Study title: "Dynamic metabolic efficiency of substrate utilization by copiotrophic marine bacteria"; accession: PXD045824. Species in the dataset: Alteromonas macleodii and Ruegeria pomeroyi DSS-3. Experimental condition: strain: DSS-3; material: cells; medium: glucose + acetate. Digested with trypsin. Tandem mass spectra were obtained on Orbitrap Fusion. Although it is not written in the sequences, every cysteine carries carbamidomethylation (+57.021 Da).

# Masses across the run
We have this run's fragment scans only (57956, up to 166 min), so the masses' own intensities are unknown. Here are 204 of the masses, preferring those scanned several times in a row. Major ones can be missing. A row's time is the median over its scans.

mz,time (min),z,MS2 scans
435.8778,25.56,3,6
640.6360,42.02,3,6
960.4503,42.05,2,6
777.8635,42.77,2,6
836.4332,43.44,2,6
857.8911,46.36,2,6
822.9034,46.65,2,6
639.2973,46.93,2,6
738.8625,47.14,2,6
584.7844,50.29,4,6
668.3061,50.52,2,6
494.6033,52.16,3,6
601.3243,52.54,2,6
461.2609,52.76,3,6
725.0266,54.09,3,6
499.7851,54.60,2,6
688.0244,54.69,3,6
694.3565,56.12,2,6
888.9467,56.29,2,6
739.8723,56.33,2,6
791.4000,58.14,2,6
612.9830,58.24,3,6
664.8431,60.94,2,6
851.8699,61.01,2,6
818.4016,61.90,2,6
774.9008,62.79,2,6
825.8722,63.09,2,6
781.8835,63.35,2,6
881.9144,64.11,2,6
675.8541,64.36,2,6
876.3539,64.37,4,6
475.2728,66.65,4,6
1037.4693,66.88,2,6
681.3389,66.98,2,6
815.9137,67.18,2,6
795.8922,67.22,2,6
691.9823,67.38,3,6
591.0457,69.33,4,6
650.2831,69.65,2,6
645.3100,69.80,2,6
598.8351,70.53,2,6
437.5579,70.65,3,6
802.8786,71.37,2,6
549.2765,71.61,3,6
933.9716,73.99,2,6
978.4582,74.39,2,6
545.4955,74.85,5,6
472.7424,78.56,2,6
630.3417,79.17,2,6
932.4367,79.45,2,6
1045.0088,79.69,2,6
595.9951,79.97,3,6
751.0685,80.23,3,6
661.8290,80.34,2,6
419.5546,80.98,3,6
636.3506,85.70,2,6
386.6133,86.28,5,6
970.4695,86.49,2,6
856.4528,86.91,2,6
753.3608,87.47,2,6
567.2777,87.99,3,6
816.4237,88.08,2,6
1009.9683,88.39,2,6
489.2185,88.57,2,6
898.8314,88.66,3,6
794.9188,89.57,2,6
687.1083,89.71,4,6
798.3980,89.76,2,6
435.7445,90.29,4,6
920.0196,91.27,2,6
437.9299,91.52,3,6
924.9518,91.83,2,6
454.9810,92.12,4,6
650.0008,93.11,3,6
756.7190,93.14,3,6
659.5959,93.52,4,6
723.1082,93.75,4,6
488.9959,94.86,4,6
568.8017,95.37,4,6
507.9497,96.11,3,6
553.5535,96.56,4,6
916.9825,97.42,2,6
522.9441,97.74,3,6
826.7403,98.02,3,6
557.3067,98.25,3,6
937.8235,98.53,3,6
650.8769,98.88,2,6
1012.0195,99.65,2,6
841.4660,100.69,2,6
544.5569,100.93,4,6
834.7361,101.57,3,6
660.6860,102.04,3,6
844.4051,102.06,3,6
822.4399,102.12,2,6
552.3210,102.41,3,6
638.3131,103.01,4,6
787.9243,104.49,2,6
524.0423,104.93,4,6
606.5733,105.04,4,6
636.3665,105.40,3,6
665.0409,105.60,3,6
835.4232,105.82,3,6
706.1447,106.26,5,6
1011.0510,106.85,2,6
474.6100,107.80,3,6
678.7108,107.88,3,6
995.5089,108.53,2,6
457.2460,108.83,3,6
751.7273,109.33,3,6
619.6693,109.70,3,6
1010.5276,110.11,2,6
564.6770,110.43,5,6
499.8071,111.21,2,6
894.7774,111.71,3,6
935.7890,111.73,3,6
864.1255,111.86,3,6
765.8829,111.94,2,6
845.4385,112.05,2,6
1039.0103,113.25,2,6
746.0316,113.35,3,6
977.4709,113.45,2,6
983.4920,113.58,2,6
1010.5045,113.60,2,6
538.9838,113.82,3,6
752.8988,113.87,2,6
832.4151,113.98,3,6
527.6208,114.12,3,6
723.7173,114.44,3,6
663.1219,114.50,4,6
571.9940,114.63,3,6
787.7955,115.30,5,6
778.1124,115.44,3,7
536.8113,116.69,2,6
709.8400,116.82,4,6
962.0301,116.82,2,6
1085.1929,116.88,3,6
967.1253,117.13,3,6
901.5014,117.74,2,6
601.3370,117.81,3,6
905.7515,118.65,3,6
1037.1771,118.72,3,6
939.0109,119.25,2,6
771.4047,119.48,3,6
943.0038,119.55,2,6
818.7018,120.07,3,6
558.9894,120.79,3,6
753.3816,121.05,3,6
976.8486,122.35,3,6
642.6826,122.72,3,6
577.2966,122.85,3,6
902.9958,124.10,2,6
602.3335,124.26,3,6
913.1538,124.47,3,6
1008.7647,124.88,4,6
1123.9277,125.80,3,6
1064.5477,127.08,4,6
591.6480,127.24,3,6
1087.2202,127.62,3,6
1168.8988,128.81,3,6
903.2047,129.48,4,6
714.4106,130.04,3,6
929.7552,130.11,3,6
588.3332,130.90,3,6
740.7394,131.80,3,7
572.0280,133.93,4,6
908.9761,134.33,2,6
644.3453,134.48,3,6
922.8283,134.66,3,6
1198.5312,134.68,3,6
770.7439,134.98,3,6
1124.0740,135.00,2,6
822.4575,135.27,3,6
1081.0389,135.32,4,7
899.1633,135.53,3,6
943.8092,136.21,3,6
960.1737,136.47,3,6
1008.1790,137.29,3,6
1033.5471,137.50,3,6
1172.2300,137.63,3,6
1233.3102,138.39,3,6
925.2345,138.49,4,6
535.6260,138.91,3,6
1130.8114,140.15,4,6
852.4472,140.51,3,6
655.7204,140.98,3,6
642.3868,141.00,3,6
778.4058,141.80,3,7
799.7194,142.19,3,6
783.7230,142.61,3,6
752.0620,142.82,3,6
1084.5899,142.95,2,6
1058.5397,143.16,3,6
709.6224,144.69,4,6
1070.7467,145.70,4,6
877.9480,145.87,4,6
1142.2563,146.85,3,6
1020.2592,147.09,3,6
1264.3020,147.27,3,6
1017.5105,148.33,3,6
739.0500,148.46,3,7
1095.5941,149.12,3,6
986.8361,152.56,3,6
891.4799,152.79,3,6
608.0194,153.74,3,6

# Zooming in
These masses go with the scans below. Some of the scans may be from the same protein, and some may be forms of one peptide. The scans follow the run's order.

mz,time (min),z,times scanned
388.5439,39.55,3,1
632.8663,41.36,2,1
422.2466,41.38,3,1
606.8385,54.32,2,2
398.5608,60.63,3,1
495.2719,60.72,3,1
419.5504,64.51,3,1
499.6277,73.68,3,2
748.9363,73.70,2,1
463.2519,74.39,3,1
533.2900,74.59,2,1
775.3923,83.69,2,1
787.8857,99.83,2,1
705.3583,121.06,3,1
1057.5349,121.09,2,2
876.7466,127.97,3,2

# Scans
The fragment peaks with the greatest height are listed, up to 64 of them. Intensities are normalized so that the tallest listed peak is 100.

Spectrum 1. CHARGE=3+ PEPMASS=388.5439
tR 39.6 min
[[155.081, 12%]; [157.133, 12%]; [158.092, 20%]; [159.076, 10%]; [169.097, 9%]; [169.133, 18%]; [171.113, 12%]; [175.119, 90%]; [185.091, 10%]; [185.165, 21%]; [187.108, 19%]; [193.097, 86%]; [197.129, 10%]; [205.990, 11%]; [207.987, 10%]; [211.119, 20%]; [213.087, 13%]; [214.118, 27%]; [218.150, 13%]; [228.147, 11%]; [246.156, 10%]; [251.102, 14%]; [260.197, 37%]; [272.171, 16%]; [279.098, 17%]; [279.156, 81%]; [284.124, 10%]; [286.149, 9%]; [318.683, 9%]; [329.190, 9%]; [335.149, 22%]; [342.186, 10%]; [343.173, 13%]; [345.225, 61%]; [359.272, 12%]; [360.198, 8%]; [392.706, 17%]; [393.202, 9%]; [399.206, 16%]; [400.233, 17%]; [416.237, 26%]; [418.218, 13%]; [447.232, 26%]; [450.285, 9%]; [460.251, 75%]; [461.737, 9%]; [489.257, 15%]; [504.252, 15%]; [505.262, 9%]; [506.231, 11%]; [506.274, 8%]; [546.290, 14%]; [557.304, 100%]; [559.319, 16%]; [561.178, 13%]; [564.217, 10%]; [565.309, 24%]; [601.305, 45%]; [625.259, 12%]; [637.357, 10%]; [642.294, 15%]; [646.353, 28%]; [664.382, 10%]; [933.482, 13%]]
Sequence: ARNGQDYVLK (0.90)
From: M23/M37 peptidase/aminotransferase, class III (SPO0791, Q5LVB1)
Peak labels:
ion	m/z
y2	260.197
y3	359.272
y5	637.357
b2	228.147
b3	342.186
b4	399.206
b6	642.294
b2-NH3	211.119
b6-NH3	625.259

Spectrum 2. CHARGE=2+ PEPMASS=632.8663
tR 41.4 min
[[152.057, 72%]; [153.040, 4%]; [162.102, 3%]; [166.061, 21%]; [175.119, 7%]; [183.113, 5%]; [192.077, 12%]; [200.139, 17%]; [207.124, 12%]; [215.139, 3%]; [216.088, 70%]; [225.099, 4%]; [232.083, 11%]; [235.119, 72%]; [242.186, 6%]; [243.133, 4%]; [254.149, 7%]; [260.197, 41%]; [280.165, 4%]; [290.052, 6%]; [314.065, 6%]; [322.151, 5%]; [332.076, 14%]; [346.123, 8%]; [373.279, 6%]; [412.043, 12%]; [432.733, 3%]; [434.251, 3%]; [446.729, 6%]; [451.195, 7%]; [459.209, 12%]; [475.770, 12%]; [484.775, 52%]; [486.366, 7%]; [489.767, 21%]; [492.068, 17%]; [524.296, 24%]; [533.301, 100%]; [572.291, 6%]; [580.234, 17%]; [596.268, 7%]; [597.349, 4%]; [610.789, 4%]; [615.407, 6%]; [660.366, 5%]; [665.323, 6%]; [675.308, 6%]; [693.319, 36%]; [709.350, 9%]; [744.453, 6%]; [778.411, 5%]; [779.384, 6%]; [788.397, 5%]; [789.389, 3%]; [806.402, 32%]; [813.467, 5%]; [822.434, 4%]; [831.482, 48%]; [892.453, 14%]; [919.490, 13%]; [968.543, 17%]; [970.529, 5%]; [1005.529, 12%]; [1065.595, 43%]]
Sequence: AKPHSEELILK (0.99)
From: M23/M37 peptidase/aminotransferase, class III (SPO0791, Q5LVB1)
Peak labels:
ion	m/z
y2	260.197
y3	373.279
y4	486.366
y5	615.407
y6	744.453
y7	831.482
y8	968.543
y8(2+)	484.775
y9	1065.595
y9(2+)	533.301
y10(2+)	597.349
b2	200.139
b4	434.251
b8	892.453
b8(2+)	446.729
b9	1005.529
y2-H2O	242.186
y7-H2O	813.467
y8-H2O(2+)	475.770
y9-H2O(2+)	524.296
b2-NH3	183.113
b3-NH3	280.165
internal-PH-CO	207.124
internal-EL-CO	215.139
internal-HS	225.099
internal-PH	235.119
internal-EL	243.133
internal-PHS	322.151
internal-SEE	346.123
internal-PHSE	451.195
internal-SEEL	459.209
internal-PHSEE	580.234
internal-PHSEEL	693.319

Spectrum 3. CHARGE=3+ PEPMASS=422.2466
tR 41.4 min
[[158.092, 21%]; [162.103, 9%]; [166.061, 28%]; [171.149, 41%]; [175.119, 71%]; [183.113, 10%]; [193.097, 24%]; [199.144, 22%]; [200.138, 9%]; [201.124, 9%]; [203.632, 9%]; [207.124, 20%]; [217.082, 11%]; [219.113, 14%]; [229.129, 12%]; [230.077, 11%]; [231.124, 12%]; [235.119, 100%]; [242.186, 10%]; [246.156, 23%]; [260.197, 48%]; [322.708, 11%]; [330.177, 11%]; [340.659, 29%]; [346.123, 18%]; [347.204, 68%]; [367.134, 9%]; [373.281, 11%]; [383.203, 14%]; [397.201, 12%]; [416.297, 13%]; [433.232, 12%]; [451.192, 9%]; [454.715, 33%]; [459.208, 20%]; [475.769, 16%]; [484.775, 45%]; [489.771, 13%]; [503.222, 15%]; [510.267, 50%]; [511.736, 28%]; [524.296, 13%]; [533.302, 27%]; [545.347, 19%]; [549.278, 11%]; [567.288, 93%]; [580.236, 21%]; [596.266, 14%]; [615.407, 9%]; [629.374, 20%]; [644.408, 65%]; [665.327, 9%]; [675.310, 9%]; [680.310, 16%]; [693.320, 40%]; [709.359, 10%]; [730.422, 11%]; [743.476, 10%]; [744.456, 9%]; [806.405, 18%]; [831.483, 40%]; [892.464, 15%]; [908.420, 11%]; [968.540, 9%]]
The same neutral mass as scan 2, in a different charge state and at about the same time. The peaks in common include scan 2's y2, y3, y5, y6, y7, y8, y8(2+) and y9(2+).
Sequence: AKPHSEELILK (0.99)
From: M23/M37 peptidase/aminotransferase, class III (SPO0791, Q5LVB1)
Peak labels:
ion	m/z
y2	260.197
y3	373.281
y5	615.407
y6	744.456
y7	831.483
y8	968.540
y8(2+)	484.775
y9(2+)	533.302
b2	200.138
y2-H2O	242.186
y8-H2O(2+)	475.769
y9-H2O(2+)	524.296
b2-NH3	183.113

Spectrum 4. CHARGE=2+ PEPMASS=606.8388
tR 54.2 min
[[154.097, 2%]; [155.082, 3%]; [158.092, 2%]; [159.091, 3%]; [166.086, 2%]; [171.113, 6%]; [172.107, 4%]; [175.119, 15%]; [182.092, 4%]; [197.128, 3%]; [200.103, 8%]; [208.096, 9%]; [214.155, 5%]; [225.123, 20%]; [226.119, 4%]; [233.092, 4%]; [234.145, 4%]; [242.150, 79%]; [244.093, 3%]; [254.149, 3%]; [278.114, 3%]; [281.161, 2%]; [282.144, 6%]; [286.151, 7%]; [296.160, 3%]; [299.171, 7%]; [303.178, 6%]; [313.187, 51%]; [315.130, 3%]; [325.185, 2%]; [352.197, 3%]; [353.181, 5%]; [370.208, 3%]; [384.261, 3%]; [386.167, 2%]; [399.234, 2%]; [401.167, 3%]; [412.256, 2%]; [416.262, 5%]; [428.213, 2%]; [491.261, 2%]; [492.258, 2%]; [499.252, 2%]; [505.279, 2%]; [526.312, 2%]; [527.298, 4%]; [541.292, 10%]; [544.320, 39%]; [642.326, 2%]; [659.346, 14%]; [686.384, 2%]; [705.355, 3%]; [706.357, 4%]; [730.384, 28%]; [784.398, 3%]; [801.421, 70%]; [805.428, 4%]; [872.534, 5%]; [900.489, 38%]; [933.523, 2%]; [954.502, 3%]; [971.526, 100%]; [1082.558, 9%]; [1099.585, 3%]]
Sequence: IQAVAADQLQR (0.99)
From: M23/M37 peptidase/aminotransferase, class III (SPO0791, Q5LVB1)
Peak labels:
ion	m/z
y1	175.119
y2	303.178
y3	416.262
y4	544.320
y5	659.346
y6	730.384
y7	801.421
y8	900.489
y9	971.526
y10	1099.585
b2	242.150
b3	313.187
b4	412.256
y1-NH3	158.092
y2-NH3	286.151
y3-NH3	399.234
y4-H2O	526.312
y4-NH3	527.298
y5-NH3	642.326
y7-NH3	784.398
y9-NH3	954.502
y10-NH3	1082.558
y10-H2O(2+)	541.292
b2-NH3	225.123
b3-NH3	296.160
a2	214.155
a4	384.261
internal-AV	171.113
internal-QA-CO	172.107
internal-QA	200.103
internal-DQ	244.093
internal-QAV	299.171
internal-ADQ	315.130
internal-QLQ	370.208
internal-AADQ	386.167
internal-ADQL	428.213

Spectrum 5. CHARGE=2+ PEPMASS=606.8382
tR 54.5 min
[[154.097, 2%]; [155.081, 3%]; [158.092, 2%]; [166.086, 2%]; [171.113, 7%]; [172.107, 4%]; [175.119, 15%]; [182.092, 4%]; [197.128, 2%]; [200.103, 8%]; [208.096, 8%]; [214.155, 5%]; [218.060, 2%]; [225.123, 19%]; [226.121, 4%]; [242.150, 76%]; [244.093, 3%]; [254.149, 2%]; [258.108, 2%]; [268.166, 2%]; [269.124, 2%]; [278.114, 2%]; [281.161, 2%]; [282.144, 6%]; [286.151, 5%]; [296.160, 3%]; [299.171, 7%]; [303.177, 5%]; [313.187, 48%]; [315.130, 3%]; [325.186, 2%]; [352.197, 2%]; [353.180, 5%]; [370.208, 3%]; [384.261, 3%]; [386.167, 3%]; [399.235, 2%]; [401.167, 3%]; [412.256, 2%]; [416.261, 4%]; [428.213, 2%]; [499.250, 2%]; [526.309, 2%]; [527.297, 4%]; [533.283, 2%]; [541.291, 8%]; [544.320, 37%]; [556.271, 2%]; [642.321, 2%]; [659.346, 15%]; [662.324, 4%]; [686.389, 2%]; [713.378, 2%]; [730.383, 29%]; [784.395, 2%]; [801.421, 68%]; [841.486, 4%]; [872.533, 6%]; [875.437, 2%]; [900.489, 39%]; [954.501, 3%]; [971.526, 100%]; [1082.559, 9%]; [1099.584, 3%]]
The same precursor as scan 4 and at about the same time. Recurring here: that scan's y3, y4, y5, y6, y7, y8, y9 and y10.
Sequence: IQAVAADQLQR (0.99)
From: M23/M37 peptidase/aminotransferase, class III (SPO0791, Q5LVB1)
Peak labels:
ion	m/z
y1	175.119
y2	303.177
y3	416.261
y4	544.320
y5	659.346
y6	730.383
y7	801.421
y8	900.489
y9	971.526
y10	1099.584
b2	242.150
b3	313.187
b4	412.256
y1-NH3	158.092
y2-NH3	286.151
y3-NH3	399.235
y4-H2O	526.309
y4-NH3	527.297
y5-NH3	642.321
y7-NH3	784.395
y9-NH3	954.501
y10-NH3	1082.559
y10-H2O(2+)	541.291
b2-NH3	225.123
b3-NH3	296.160
a2	214.155
a4	384.261
internal-AV	171.113
internal-QA-CO	172.107
internal-QA	200.103
internal-DQ	244.093
internal-AAD	258.108
internal-QAV	299.171
internal-ADQ	315.130
internal-QLQ	370.208
internal-AADQ	386.167
internal-ADQL	428.213
Further peaks fit a co-eluting peptide: RGGYVEVNTPQVVDRK (3+, m/z 606.32): b5 533.283, b6 662.324, y7 841.486, b8 875.437

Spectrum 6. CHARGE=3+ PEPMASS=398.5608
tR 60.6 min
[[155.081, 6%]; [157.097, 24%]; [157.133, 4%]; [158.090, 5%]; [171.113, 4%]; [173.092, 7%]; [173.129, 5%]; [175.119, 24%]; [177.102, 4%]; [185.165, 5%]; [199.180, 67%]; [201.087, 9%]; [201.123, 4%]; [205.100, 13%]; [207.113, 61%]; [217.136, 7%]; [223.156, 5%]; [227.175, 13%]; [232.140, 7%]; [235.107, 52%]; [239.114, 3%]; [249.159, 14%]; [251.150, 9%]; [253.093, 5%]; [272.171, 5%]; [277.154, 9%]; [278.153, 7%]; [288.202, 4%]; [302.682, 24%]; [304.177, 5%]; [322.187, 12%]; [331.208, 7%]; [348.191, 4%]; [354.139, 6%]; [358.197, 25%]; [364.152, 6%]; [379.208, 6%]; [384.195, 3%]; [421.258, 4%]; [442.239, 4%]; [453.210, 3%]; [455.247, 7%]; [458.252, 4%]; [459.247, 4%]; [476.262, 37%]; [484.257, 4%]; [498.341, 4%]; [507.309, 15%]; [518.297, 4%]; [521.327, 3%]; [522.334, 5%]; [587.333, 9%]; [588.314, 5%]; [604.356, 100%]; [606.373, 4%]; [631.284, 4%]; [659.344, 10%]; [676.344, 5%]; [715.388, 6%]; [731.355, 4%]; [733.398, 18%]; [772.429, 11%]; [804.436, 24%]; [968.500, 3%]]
Sequence: LIYAEPGFRK (0.99)
From: M23/M37 peptidase/aminotransferase, class III (SPO0791, Q5LVB1)
Peak labels:
ion	m/z
y5	604.356
y5(2+)	302.682
y6	733.398
y7	804.436
y8(2+)	484.257
b2	227.175
y5-NH3	587.333
y6-H2O	715.388
y6-H2O(2+)	358.197
a2	199.180
internal-IYA	348.191
internal-YAE	364.152
internal-PGFR	458.252

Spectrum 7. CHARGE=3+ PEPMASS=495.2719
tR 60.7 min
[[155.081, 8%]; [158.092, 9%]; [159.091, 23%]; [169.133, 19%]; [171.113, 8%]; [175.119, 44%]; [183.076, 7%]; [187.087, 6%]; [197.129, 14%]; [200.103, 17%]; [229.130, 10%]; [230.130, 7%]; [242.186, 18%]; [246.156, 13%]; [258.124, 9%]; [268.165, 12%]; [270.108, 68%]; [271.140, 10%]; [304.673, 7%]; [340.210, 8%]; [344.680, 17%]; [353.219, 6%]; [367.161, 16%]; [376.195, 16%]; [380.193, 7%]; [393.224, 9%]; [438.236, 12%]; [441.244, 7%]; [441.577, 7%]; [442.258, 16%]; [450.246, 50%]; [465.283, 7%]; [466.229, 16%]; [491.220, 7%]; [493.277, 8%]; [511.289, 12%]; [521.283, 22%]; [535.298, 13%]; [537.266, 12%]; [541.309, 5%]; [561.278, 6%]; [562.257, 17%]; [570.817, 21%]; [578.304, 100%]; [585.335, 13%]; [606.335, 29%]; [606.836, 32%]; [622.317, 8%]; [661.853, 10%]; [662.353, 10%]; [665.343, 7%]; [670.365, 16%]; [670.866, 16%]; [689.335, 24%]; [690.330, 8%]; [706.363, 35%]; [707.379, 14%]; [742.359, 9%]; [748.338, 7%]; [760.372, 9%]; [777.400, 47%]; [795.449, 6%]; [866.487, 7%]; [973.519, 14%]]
Sequence: LKPGDPVAQGAGFAR (0.99)
From: M23/M37 peptidase/aminotransferase, class III (SPO0791, Q5LVB1)
Peak labels:
ion	m/z
y1	175.119
y2	246.156
y3	393.224
y4	450.246
y5	521.283
y6	578.304
y7	706.363
y8	777.400
y10	973.519
b2	242.186
b5	511.289
b6(2+)	304.673
y1-NH3	158.092
y2-NH3	229.130
y3-NH3	376.195
y6-NH3	561.278
y7-NH3	689.335
y8-NH3	760.372
b5-H2O	493.277
internal-PG	155.081
internal-PV-CO	169.133
internal-VA	171.113
internal-PV	197.129
internal-AQ	200.103
internal-PVA	268.165
internal-PGD	270.108
internal-PGDP	367.161
internal-PGDPV	466.229
internal-PGDPVA	537.266

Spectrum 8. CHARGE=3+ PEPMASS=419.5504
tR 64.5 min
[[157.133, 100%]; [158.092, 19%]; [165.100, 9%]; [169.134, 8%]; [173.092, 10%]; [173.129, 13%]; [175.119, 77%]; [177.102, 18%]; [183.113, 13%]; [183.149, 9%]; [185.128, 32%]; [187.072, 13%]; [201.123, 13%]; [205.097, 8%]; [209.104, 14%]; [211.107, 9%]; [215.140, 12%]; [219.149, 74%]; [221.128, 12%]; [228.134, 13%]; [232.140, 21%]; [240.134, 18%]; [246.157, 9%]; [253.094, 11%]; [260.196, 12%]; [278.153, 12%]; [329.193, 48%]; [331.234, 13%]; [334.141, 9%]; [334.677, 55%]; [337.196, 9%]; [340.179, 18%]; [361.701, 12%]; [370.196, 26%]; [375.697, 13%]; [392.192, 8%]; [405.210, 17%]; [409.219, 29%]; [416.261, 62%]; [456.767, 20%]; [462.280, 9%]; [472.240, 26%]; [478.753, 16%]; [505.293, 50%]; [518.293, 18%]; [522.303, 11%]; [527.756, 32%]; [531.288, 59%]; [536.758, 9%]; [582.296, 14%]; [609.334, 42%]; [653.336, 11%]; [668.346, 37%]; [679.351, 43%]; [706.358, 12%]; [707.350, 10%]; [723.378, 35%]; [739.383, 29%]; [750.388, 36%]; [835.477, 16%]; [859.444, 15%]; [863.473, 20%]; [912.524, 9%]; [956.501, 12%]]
Sequence: ALEGFAHDGLAR (0.99)
From: M23/M37 peptidase/aminotransferase, class III (SPO0791, Q5LVB1)
Peak labels:
ion	m/z
y1	175.119
y2	246.157
y4	416.261
y5	531.288
y6	668.346
y6(2+)	334.677
y7	739.383
y7(2+)	370.196
y9(2+)	472.240
y10(2+)	536.758
b2	185.128
y1-NH3	158.092
y10-H2O(2+)	527.756
a2	157.133
internal-EGF	334.141
Further peaks fit a co-eluting peptide: INSIFSR (2+, m/z 418.73): b2 228.134, y3 409.219, y4 522.303, y5 609.334, y6 723.378

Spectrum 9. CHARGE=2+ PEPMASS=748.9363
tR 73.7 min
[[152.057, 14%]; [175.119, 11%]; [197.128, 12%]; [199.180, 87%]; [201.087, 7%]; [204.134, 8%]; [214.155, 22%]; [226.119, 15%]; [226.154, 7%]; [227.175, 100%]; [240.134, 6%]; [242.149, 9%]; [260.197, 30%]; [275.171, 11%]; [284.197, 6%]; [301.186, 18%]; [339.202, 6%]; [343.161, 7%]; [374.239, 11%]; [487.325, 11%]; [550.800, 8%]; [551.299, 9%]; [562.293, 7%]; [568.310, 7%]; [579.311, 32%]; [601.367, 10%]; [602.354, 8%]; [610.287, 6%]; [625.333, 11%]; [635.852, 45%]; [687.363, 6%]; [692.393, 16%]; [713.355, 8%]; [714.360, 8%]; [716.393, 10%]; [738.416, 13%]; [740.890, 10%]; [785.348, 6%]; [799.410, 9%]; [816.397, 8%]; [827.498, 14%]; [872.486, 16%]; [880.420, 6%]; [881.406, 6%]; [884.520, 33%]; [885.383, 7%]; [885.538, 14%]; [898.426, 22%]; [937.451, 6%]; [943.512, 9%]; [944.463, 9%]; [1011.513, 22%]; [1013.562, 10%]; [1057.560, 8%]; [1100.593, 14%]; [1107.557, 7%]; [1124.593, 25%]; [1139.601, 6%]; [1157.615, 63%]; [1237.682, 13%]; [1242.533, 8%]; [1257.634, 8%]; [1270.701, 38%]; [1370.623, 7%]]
Sequence: ILIGSEGPKDNILK (0.99)
From: M23/M37 peptidase/aminotransferase, class III (SPO0791, Q5LVB1)
Peak labels:
ion	m/z
y2	260.197
y4	487.325
y5	602.354
y7	827.498
y8	884.520
y9	1013.562
y10	1100.593
y10(2+)	550.800
y11	1157.615
y11(2+)	579.311
y12	1270.701
y12(2+)	635.852
y13(2+)	692.393
b2	227.175
b11	1124.593
b12	1237.682
y11-H2O	1139.601
b11-NH3	1107.557
a2	199.180
internal-PK	226.154
internal-LIG	284.197
internal-DNI	343.161
internal-PKDNI	568.310
y10(2+) isotope	551.299
Further peaks fit a co-eluting peptide: QIAENAGVDGAVVAGK (2+, m/z 749.90): y2 204.134, b2 242.149, y3 275.171, y4 374.239, y7 601.367, y8 716.393, y10 872.486, b9 898.426, y12 1057.560, y14 1257.634

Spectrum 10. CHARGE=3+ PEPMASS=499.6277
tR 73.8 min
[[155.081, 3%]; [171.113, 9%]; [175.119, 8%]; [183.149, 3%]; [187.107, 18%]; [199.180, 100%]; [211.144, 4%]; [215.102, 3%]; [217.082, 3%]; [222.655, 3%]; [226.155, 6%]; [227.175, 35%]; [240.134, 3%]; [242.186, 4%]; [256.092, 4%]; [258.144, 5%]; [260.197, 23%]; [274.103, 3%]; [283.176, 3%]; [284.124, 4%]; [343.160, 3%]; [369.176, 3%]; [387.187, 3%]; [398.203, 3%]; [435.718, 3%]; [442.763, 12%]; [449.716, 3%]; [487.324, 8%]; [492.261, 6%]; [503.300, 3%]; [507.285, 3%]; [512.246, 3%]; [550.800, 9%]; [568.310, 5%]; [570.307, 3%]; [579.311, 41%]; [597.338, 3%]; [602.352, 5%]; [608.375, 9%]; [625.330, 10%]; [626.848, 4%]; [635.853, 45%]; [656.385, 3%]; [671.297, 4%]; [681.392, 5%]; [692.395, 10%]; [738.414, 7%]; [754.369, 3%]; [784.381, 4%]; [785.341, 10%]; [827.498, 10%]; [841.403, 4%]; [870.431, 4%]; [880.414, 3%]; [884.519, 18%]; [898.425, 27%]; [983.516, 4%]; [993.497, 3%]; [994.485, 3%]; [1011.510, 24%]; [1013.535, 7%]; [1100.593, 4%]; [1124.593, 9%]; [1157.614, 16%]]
Same neutral mass as scan 9, at another charge and at about the same time. Shared peaks include scan 9's y7, y8, y10, y10(2+), y11, y11(2+), y12(2+) and y13(2+).
Sequence: ILIGSEGPKDNILK (0.99)
From: M23/M37 peptidase/aminotransferase, class III (SPO0791, Q5LVB1)
Peak labels:
ion	m/z
y2	260.197
y4	487.324
y5	602.352
y7	827.498
y8	884.519
y8(2+)	442.763
y9(2+)	507.285
y10	1100.593
y10(2+)	550.800
y11	1157.614
y11(2+)	579.311
y12(2+)	635.853
y13(2+)	692.395
b2	227.175
b11	1124.593
y2-H2O	242.186
y11-H2O(2+)	570.307
y12-H2O(2+)	626.848
a2	199.180
internal-GP	155.081
internal-IG	171.113
internal-SE	217.082
internal-PK	226.155
internal-IGS-H2O	240.134
internal-GSE-H2O	256.092
internal-IGS	258.144
internal-GSE	274.103
internal-GPK	283.176
internal-EGP	284.124
internal-DNI	343.160
internal-IGSE	387.187
internal-GPKD	398.203
internal-PKDNI	568.310
internal-PKDNIL	681.392

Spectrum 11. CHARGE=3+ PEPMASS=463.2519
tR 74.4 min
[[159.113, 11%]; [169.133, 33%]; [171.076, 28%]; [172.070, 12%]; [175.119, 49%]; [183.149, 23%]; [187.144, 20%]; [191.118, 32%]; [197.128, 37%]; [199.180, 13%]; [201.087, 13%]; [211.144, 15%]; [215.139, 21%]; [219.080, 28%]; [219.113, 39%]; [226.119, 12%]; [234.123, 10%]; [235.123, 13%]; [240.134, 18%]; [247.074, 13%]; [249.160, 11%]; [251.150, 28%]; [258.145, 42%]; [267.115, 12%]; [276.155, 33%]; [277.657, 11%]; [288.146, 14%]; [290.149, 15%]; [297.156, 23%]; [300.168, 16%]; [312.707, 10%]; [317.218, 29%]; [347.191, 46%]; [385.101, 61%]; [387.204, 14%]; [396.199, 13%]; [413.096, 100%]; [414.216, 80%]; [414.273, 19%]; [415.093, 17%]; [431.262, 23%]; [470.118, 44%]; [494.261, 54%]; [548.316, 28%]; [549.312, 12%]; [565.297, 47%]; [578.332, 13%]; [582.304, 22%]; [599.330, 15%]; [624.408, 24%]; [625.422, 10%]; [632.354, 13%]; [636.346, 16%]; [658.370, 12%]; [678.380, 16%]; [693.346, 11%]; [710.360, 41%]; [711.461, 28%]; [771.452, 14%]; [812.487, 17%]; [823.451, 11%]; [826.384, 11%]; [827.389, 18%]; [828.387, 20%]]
Sequence: YLHPAQLAFAEK (0.99)
From: M23/M37 peptidase/aminotransferase, class III (SPO0791, Q5LVB1)
Peak labels:
ion	m/z
y2	276.155
y3	347.191
y4	494.261
y5	565.297
y6	678.380
b3	414.216
b5	582.304
b6	710.360
b7	823.451
y2-H2O	258.145
b3-H2O	396.199
a2	249.160
internal-AFA	290.149
internal-PAQ	297.156

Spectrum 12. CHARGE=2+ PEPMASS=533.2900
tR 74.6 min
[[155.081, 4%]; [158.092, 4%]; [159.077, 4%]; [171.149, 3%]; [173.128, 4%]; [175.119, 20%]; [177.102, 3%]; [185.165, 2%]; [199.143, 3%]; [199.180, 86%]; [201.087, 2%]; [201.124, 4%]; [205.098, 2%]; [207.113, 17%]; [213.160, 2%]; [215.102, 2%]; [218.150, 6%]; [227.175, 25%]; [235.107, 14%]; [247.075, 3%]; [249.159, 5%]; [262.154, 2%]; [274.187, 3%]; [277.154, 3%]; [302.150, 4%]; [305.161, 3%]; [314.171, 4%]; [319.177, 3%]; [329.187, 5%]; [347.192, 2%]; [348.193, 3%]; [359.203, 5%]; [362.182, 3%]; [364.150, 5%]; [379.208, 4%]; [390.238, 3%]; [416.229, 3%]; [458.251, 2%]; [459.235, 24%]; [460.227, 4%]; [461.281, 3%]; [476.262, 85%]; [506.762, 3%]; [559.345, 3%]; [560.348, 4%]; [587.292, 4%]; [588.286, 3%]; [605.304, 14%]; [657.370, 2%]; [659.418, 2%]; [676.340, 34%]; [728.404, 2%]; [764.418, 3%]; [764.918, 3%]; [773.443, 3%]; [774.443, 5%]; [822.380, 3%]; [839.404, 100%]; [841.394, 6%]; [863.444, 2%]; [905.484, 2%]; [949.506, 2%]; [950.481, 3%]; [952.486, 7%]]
Compared with scan 6, the neutral mass is about 128.10 Da lighter. The peaks in common include that scan's b2. Shifted by that mass: scan 6's y5 to 476.262 (y4 here), y6 to 605.304 (y5 here), y7 to 676.340 (y6 here).
Sequence: LIYAEPGFR (0.99)
From: M23/M37 peptidase/aminotransferase, class III (SPO0791, Q5LVB1)
Peak labels:
ion	m/z
y1	175.119
y3	379.208
y4	476.262
y5	605.304
y6	676.340
y7	839.404
y8	952.486
b2	227.175
b3	390.238
y1-NH3	158.092
y2-NH3	305.161
y3-NH3	362.182
y4-H2O	458.251
y4-NH3	459.235
y5-H2O	587.292
y7-NH3	822.380
a2	199.180
internal-PG	155.081
internal-GF-CO	177.102
internal-AE	201.087
internal-GF	205.098
internal-YA-CO	207.113
internal-YA	235.107
internal-IY-CO	249.159
internal-IY	277.154
internal-PGF	302.150
internal-IYA	348.193
internal-YAE	364.150

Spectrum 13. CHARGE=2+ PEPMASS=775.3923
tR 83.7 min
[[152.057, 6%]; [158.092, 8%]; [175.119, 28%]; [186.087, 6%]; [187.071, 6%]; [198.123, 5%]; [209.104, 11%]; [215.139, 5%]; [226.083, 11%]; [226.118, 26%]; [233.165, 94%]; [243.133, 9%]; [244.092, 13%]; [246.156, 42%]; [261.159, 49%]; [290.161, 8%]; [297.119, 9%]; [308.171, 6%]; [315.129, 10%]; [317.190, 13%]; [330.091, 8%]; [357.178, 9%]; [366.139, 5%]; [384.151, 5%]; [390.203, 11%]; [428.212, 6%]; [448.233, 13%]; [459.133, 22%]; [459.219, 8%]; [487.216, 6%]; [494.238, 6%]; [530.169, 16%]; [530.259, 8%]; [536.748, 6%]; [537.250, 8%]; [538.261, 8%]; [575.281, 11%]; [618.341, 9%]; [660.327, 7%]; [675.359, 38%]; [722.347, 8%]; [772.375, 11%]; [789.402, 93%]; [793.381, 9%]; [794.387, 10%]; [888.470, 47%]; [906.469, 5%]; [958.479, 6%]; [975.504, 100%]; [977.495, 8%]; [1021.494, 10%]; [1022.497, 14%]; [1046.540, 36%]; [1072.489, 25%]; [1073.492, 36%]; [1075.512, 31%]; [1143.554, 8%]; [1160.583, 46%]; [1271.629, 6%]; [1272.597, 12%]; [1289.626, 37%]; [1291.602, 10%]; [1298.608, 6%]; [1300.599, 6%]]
Sequence: FLENASVNGGLMAAR (0.99)
From: M23/M37 peptidase/aminotransferase, class III (SPO0791, Q5LVB1)
Peak labels:
ion	m/z
y1	175.119
y2	246.156
y3	317.190
y4	448.233
y6	618.341
y7	675.359
y8	789.402
y9	888.470
y10	975.504
y11	1046.540
y12	1160.583
y13	1289.626
b2	261.159
b3	390.203
b5	575.281
y1-NH3	158.092
y8-NH3	772.375
y10-NH3	958.479
y12-NH3	1143.554
y13-NH3	1272.597
b4-NH3	487.216
a2	233.165
internal-NA	186.087
internal-LE-CO	215.139
internal-EN-H2O	226.083
internal-LE	243.133
internal-EN	244.092
internal-ENA-H2O	297.119
internal-ENA	315.129
internal-LEN	357.178
internal-LENA	428.212

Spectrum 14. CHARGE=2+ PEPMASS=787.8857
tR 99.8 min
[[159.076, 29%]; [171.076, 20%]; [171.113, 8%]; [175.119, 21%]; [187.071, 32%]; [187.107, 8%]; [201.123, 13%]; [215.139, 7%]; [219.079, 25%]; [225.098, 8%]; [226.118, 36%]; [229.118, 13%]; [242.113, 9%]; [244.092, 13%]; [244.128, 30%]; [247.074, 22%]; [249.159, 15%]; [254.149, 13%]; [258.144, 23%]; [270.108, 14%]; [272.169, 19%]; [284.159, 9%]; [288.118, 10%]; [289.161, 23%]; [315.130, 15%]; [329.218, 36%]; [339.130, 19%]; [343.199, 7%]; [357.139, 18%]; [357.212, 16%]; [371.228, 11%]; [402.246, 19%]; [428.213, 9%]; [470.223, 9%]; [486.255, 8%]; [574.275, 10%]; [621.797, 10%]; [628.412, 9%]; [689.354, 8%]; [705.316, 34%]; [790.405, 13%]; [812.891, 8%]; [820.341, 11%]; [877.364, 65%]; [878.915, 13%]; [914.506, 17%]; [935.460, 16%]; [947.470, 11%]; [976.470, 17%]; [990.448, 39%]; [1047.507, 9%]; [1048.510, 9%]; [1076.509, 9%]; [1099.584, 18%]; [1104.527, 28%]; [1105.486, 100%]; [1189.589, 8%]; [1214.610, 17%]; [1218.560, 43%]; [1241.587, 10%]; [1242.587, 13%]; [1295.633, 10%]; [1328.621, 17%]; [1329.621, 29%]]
Sequence: VSGLIDLGDMCAAPR (0.99)
From: M23/M37 peptidase/aminotransferase, class III (SPO0791, Q5LVB1)
Peak labels:
ion	m/z
y1	175.119
y2	272.169
y5	574.275
y6	705.316
y7	820.341
y8	877.364
y9	990.448
y11	1218.560
b2	187.107
b3	244.128
b4	357.212
b3-H2O	226.118
a4	329.218
internal-SGL	258.144
internal-SGLI	371.228

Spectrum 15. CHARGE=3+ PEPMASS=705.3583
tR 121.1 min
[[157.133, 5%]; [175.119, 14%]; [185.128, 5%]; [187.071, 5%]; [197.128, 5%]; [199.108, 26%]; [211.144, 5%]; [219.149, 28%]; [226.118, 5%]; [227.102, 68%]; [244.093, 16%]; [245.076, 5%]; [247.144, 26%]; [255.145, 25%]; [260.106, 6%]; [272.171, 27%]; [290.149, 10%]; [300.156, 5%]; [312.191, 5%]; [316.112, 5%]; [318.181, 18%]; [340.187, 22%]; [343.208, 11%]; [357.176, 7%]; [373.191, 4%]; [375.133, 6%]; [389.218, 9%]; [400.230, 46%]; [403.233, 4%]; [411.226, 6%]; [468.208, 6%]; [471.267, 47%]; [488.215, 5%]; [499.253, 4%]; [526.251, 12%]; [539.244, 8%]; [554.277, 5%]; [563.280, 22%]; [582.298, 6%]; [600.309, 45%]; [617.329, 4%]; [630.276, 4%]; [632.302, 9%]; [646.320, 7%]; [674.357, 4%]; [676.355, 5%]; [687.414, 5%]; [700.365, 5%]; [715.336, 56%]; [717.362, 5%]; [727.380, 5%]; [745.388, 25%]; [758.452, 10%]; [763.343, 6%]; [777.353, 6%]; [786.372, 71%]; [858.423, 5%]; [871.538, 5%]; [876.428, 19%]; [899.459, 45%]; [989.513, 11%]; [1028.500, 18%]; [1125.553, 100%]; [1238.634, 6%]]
Sequence: VFAALDGAMLPEIADEAGAPR (0.99)
From: M23/M37 peptidase/aminotransferase, class III (SPO0791, Q5LVB1)
Peak labels:
ion	m/z
y1	175.119
y2	272.171
y3	343.208
y4	400.230
y5	471.267
y6	600.309
y7	715.336
y8	786.372
y9	899.459
y10	1028.500
y11	1125.553
y11(2+)	563.280
y12	1238.634
b2	247.144
b3	318.181
b4	389.218
b6	617.329
b7	674.357
b8	745.388
b9	876.428
b10	989.513
y2-NH3	255.145
y6-H2O	582.298
y11-H2O(2+)	554.277
b8-H2O	727.380
b9-H2O	858.423
a2	219.149
internal-AL-CO	157.133
internal-AL	185.128
internal-AD	187.071
internal-PE-CO	199.108
internal-LP	211.144
internal-GAP	226.118
internal-PE	227.102
internal-DGA	244.093
internal-DE	245.076
internal-GAM	260.106
internal-FAA	290.149
internal-ALD	300.156
internal-ADE	316.112
internal-LPE	340.187
internal-ALDG	357.176
internal-GAML	373.191
internal-DGAM	375.133
internal-FAAL	403.233
internal-PEIA	411.226
internal-PEIAD	526.251

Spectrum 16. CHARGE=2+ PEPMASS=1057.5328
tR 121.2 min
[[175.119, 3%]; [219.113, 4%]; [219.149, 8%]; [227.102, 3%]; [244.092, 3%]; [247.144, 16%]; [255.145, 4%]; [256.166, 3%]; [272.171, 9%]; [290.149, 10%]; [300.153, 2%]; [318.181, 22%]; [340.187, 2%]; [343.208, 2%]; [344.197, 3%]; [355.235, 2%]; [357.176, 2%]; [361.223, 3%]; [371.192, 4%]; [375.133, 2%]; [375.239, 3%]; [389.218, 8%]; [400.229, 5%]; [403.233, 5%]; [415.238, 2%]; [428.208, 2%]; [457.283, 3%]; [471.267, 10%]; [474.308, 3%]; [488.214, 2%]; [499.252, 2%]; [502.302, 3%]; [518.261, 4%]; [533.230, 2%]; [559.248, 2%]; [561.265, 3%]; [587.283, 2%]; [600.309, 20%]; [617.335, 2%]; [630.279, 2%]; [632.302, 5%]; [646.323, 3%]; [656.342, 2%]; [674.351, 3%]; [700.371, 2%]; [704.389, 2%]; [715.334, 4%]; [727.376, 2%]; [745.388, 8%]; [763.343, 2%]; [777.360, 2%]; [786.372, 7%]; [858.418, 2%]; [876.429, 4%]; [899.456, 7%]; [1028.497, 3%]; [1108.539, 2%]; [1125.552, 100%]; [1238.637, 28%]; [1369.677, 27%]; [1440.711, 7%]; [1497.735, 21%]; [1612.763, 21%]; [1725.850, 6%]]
Same neutral mass as scan 15, at another charge and at about the same time. The peaks in common include scan 15's y5, y6, y7, y8, y9, y10, y11 and y12.
Sequence: VFAALDGAMLPEIADEAGAPR (0.99)
From: M23/M37 peptidase/aminotransferase, class III (SPO0791, Q5LVB1)
Peak labels:
ion	m/z
y1	175.119
y2	272.171
y3	343.208
y4	400.229
y5	471.267
y6	600.309
y7	715.334
y8	786.372
y9	899.456
y10	1028.497
y11	1125.552
y12	1238.637
y13	1369.677
y14	1440.711
y15	1497.735
y16	1612.763
y17	1725.850
b2	247.144
b3	318.181
b4	389.218
b5	502.302
b6	617.335
b7	674.351
b8	745.388
b9	876.429
y2-NH3	255.145
b7-H2O	656.342
b8-H2O	727.376
b9-H2O	858.418
a2	219.149
a4	361.223
a5	474.308
internal-FA	219.113
internal-PE	227.102
internal-DGA	244.092
internal-AAL	256.166
internal-FAA	290.149
internal-ALD	300.153
internal-LPE	340.187
internal-ALDG	357.176
internal-AALD	371.192
internal-DGAM	375.133
internal-FAAL	403.233

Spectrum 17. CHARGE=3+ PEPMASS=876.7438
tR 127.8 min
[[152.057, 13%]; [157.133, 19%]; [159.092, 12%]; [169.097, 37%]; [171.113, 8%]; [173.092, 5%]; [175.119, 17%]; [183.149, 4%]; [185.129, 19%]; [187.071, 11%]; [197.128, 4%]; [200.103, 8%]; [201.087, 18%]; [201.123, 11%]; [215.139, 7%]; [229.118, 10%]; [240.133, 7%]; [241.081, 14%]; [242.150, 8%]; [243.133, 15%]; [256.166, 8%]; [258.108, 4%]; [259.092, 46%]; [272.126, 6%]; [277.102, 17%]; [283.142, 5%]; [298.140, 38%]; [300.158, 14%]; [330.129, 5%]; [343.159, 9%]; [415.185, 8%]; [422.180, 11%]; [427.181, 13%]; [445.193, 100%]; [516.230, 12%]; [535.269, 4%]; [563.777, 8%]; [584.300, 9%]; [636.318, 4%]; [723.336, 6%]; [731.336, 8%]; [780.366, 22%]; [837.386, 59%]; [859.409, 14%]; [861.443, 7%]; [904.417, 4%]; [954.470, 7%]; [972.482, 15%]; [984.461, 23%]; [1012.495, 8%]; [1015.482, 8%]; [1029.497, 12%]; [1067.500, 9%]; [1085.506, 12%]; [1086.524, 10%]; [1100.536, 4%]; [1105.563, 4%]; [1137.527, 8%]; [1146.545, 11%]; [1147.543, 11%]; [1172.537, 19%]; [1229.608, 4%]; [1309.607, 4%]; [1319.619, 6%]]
Sequence: AIAQSFDNGIEYFSTFGGSTLSCR (0.90)
From: M23/M37 peptidase/aminotransferase, class III (SPO0791, Q5LVB1)
Peak labels:
ion	m/z
y1	175.119
y3	422.180
y4	535.269
y5	636.318
y7	780.366
y8	837.386
y9	984.461
y10	1085.506
y11	1172.537
y12	1319.619
b2	185.129
b3	256.166
b9	904.417
b11	1146.545
b12	1309.607
y10-H2O	1067.500
a2	157.133
internal-GIE	300.158
b11 isotope	1147.543

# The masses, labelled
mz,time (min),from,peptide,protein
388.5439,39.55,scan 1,ARNGQDYVLK,"M23/M37 peptidase/aminotransferase, class III (Q5LVB1)"
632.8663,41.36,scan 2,AKPHSEELILK,"M23/M37 peptidase/aminotransferase, class III (Q5LVB1)"
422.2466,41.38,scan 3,AKPHSEELILK,"M23/M37 peptidase/aminotransferase, class III (Q5LVB1)"
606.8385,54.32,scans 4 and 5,IQAVAADQLQR,"M23/M37 peptidase/aminotransferase, class III (Q5LVB1)"
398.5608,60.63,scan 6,LIYAEPGFRK,"M23/M37 peptidase/aminotransferase, class III (Q5LVB1)"
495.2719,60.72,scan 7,LKPGDPVAQGAGFAR,"M23/M37 peptidase/aminotransferase, class III (Q5LVB1)"
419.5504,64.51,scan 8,ALEGFAHDGLAR,"M23/M37 peptidase/aminotransferase, class III (Q5LVB1)"
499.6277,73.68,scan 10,ILIGSEGPKDNILK,"M23/M37 peptidase/aminotransferase, class III (Q5LVB1)"
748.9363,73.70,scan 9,ILIGSEGPKDNILK,"M23/M37 peptidase/aminotransferase, class III (Q5LVB1)"
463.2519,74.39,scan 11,YLHPAQLAFAEK,"M23/M37 peptidase/aminotransferase, class III (Q5LVB1)"
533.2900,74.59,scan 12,LIYAEPGFR,"M23/M37 peptidase/aminotransferase, class III (Q5LVB1)"
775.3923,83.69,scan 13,FLENASVNGGLMAAR,"M23/M37 peptidase/aminotransferase, class III (Q5LVB1)"
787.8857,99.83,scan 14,VSGLIDLGDMCAAPR,"M23/M37 peptidase/aminotransferase, class III (Q5LVB1)"
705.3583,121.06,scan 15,VFAALDGAMLPEIADEAGAPR,"M23/M37 peptidase/aminotransferase, class III (Q5LVB1)"
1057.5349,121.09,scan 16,VFAALDGAMLPEIADEAGAPR,"M23/M37 peptidase/aminotransferase, class III (Q5LVB1)"
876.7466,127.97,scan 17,AIAQSFDNGIEYFSTFGGSTLSCR,"M23/M37 peptidase/aminotransferase, class III (Q5LVB1)"

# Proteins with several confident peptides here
- Scans 1, 2, 3, 4, 5, 6, 7, 8, 9, 10, 11, 12, 13, 14, 15, 16 and 17: 13 peptides of M23/M37 peptidase/aminotransferase, class III (SPO0791, Q5LVB1). These scans cover residues 35-44, 77-97, 113-123, 134-145, 216-230, 311-325, 408-417, 493-507, 631-641, 648-659, 858-881 and 958-971 of its 1018 residues.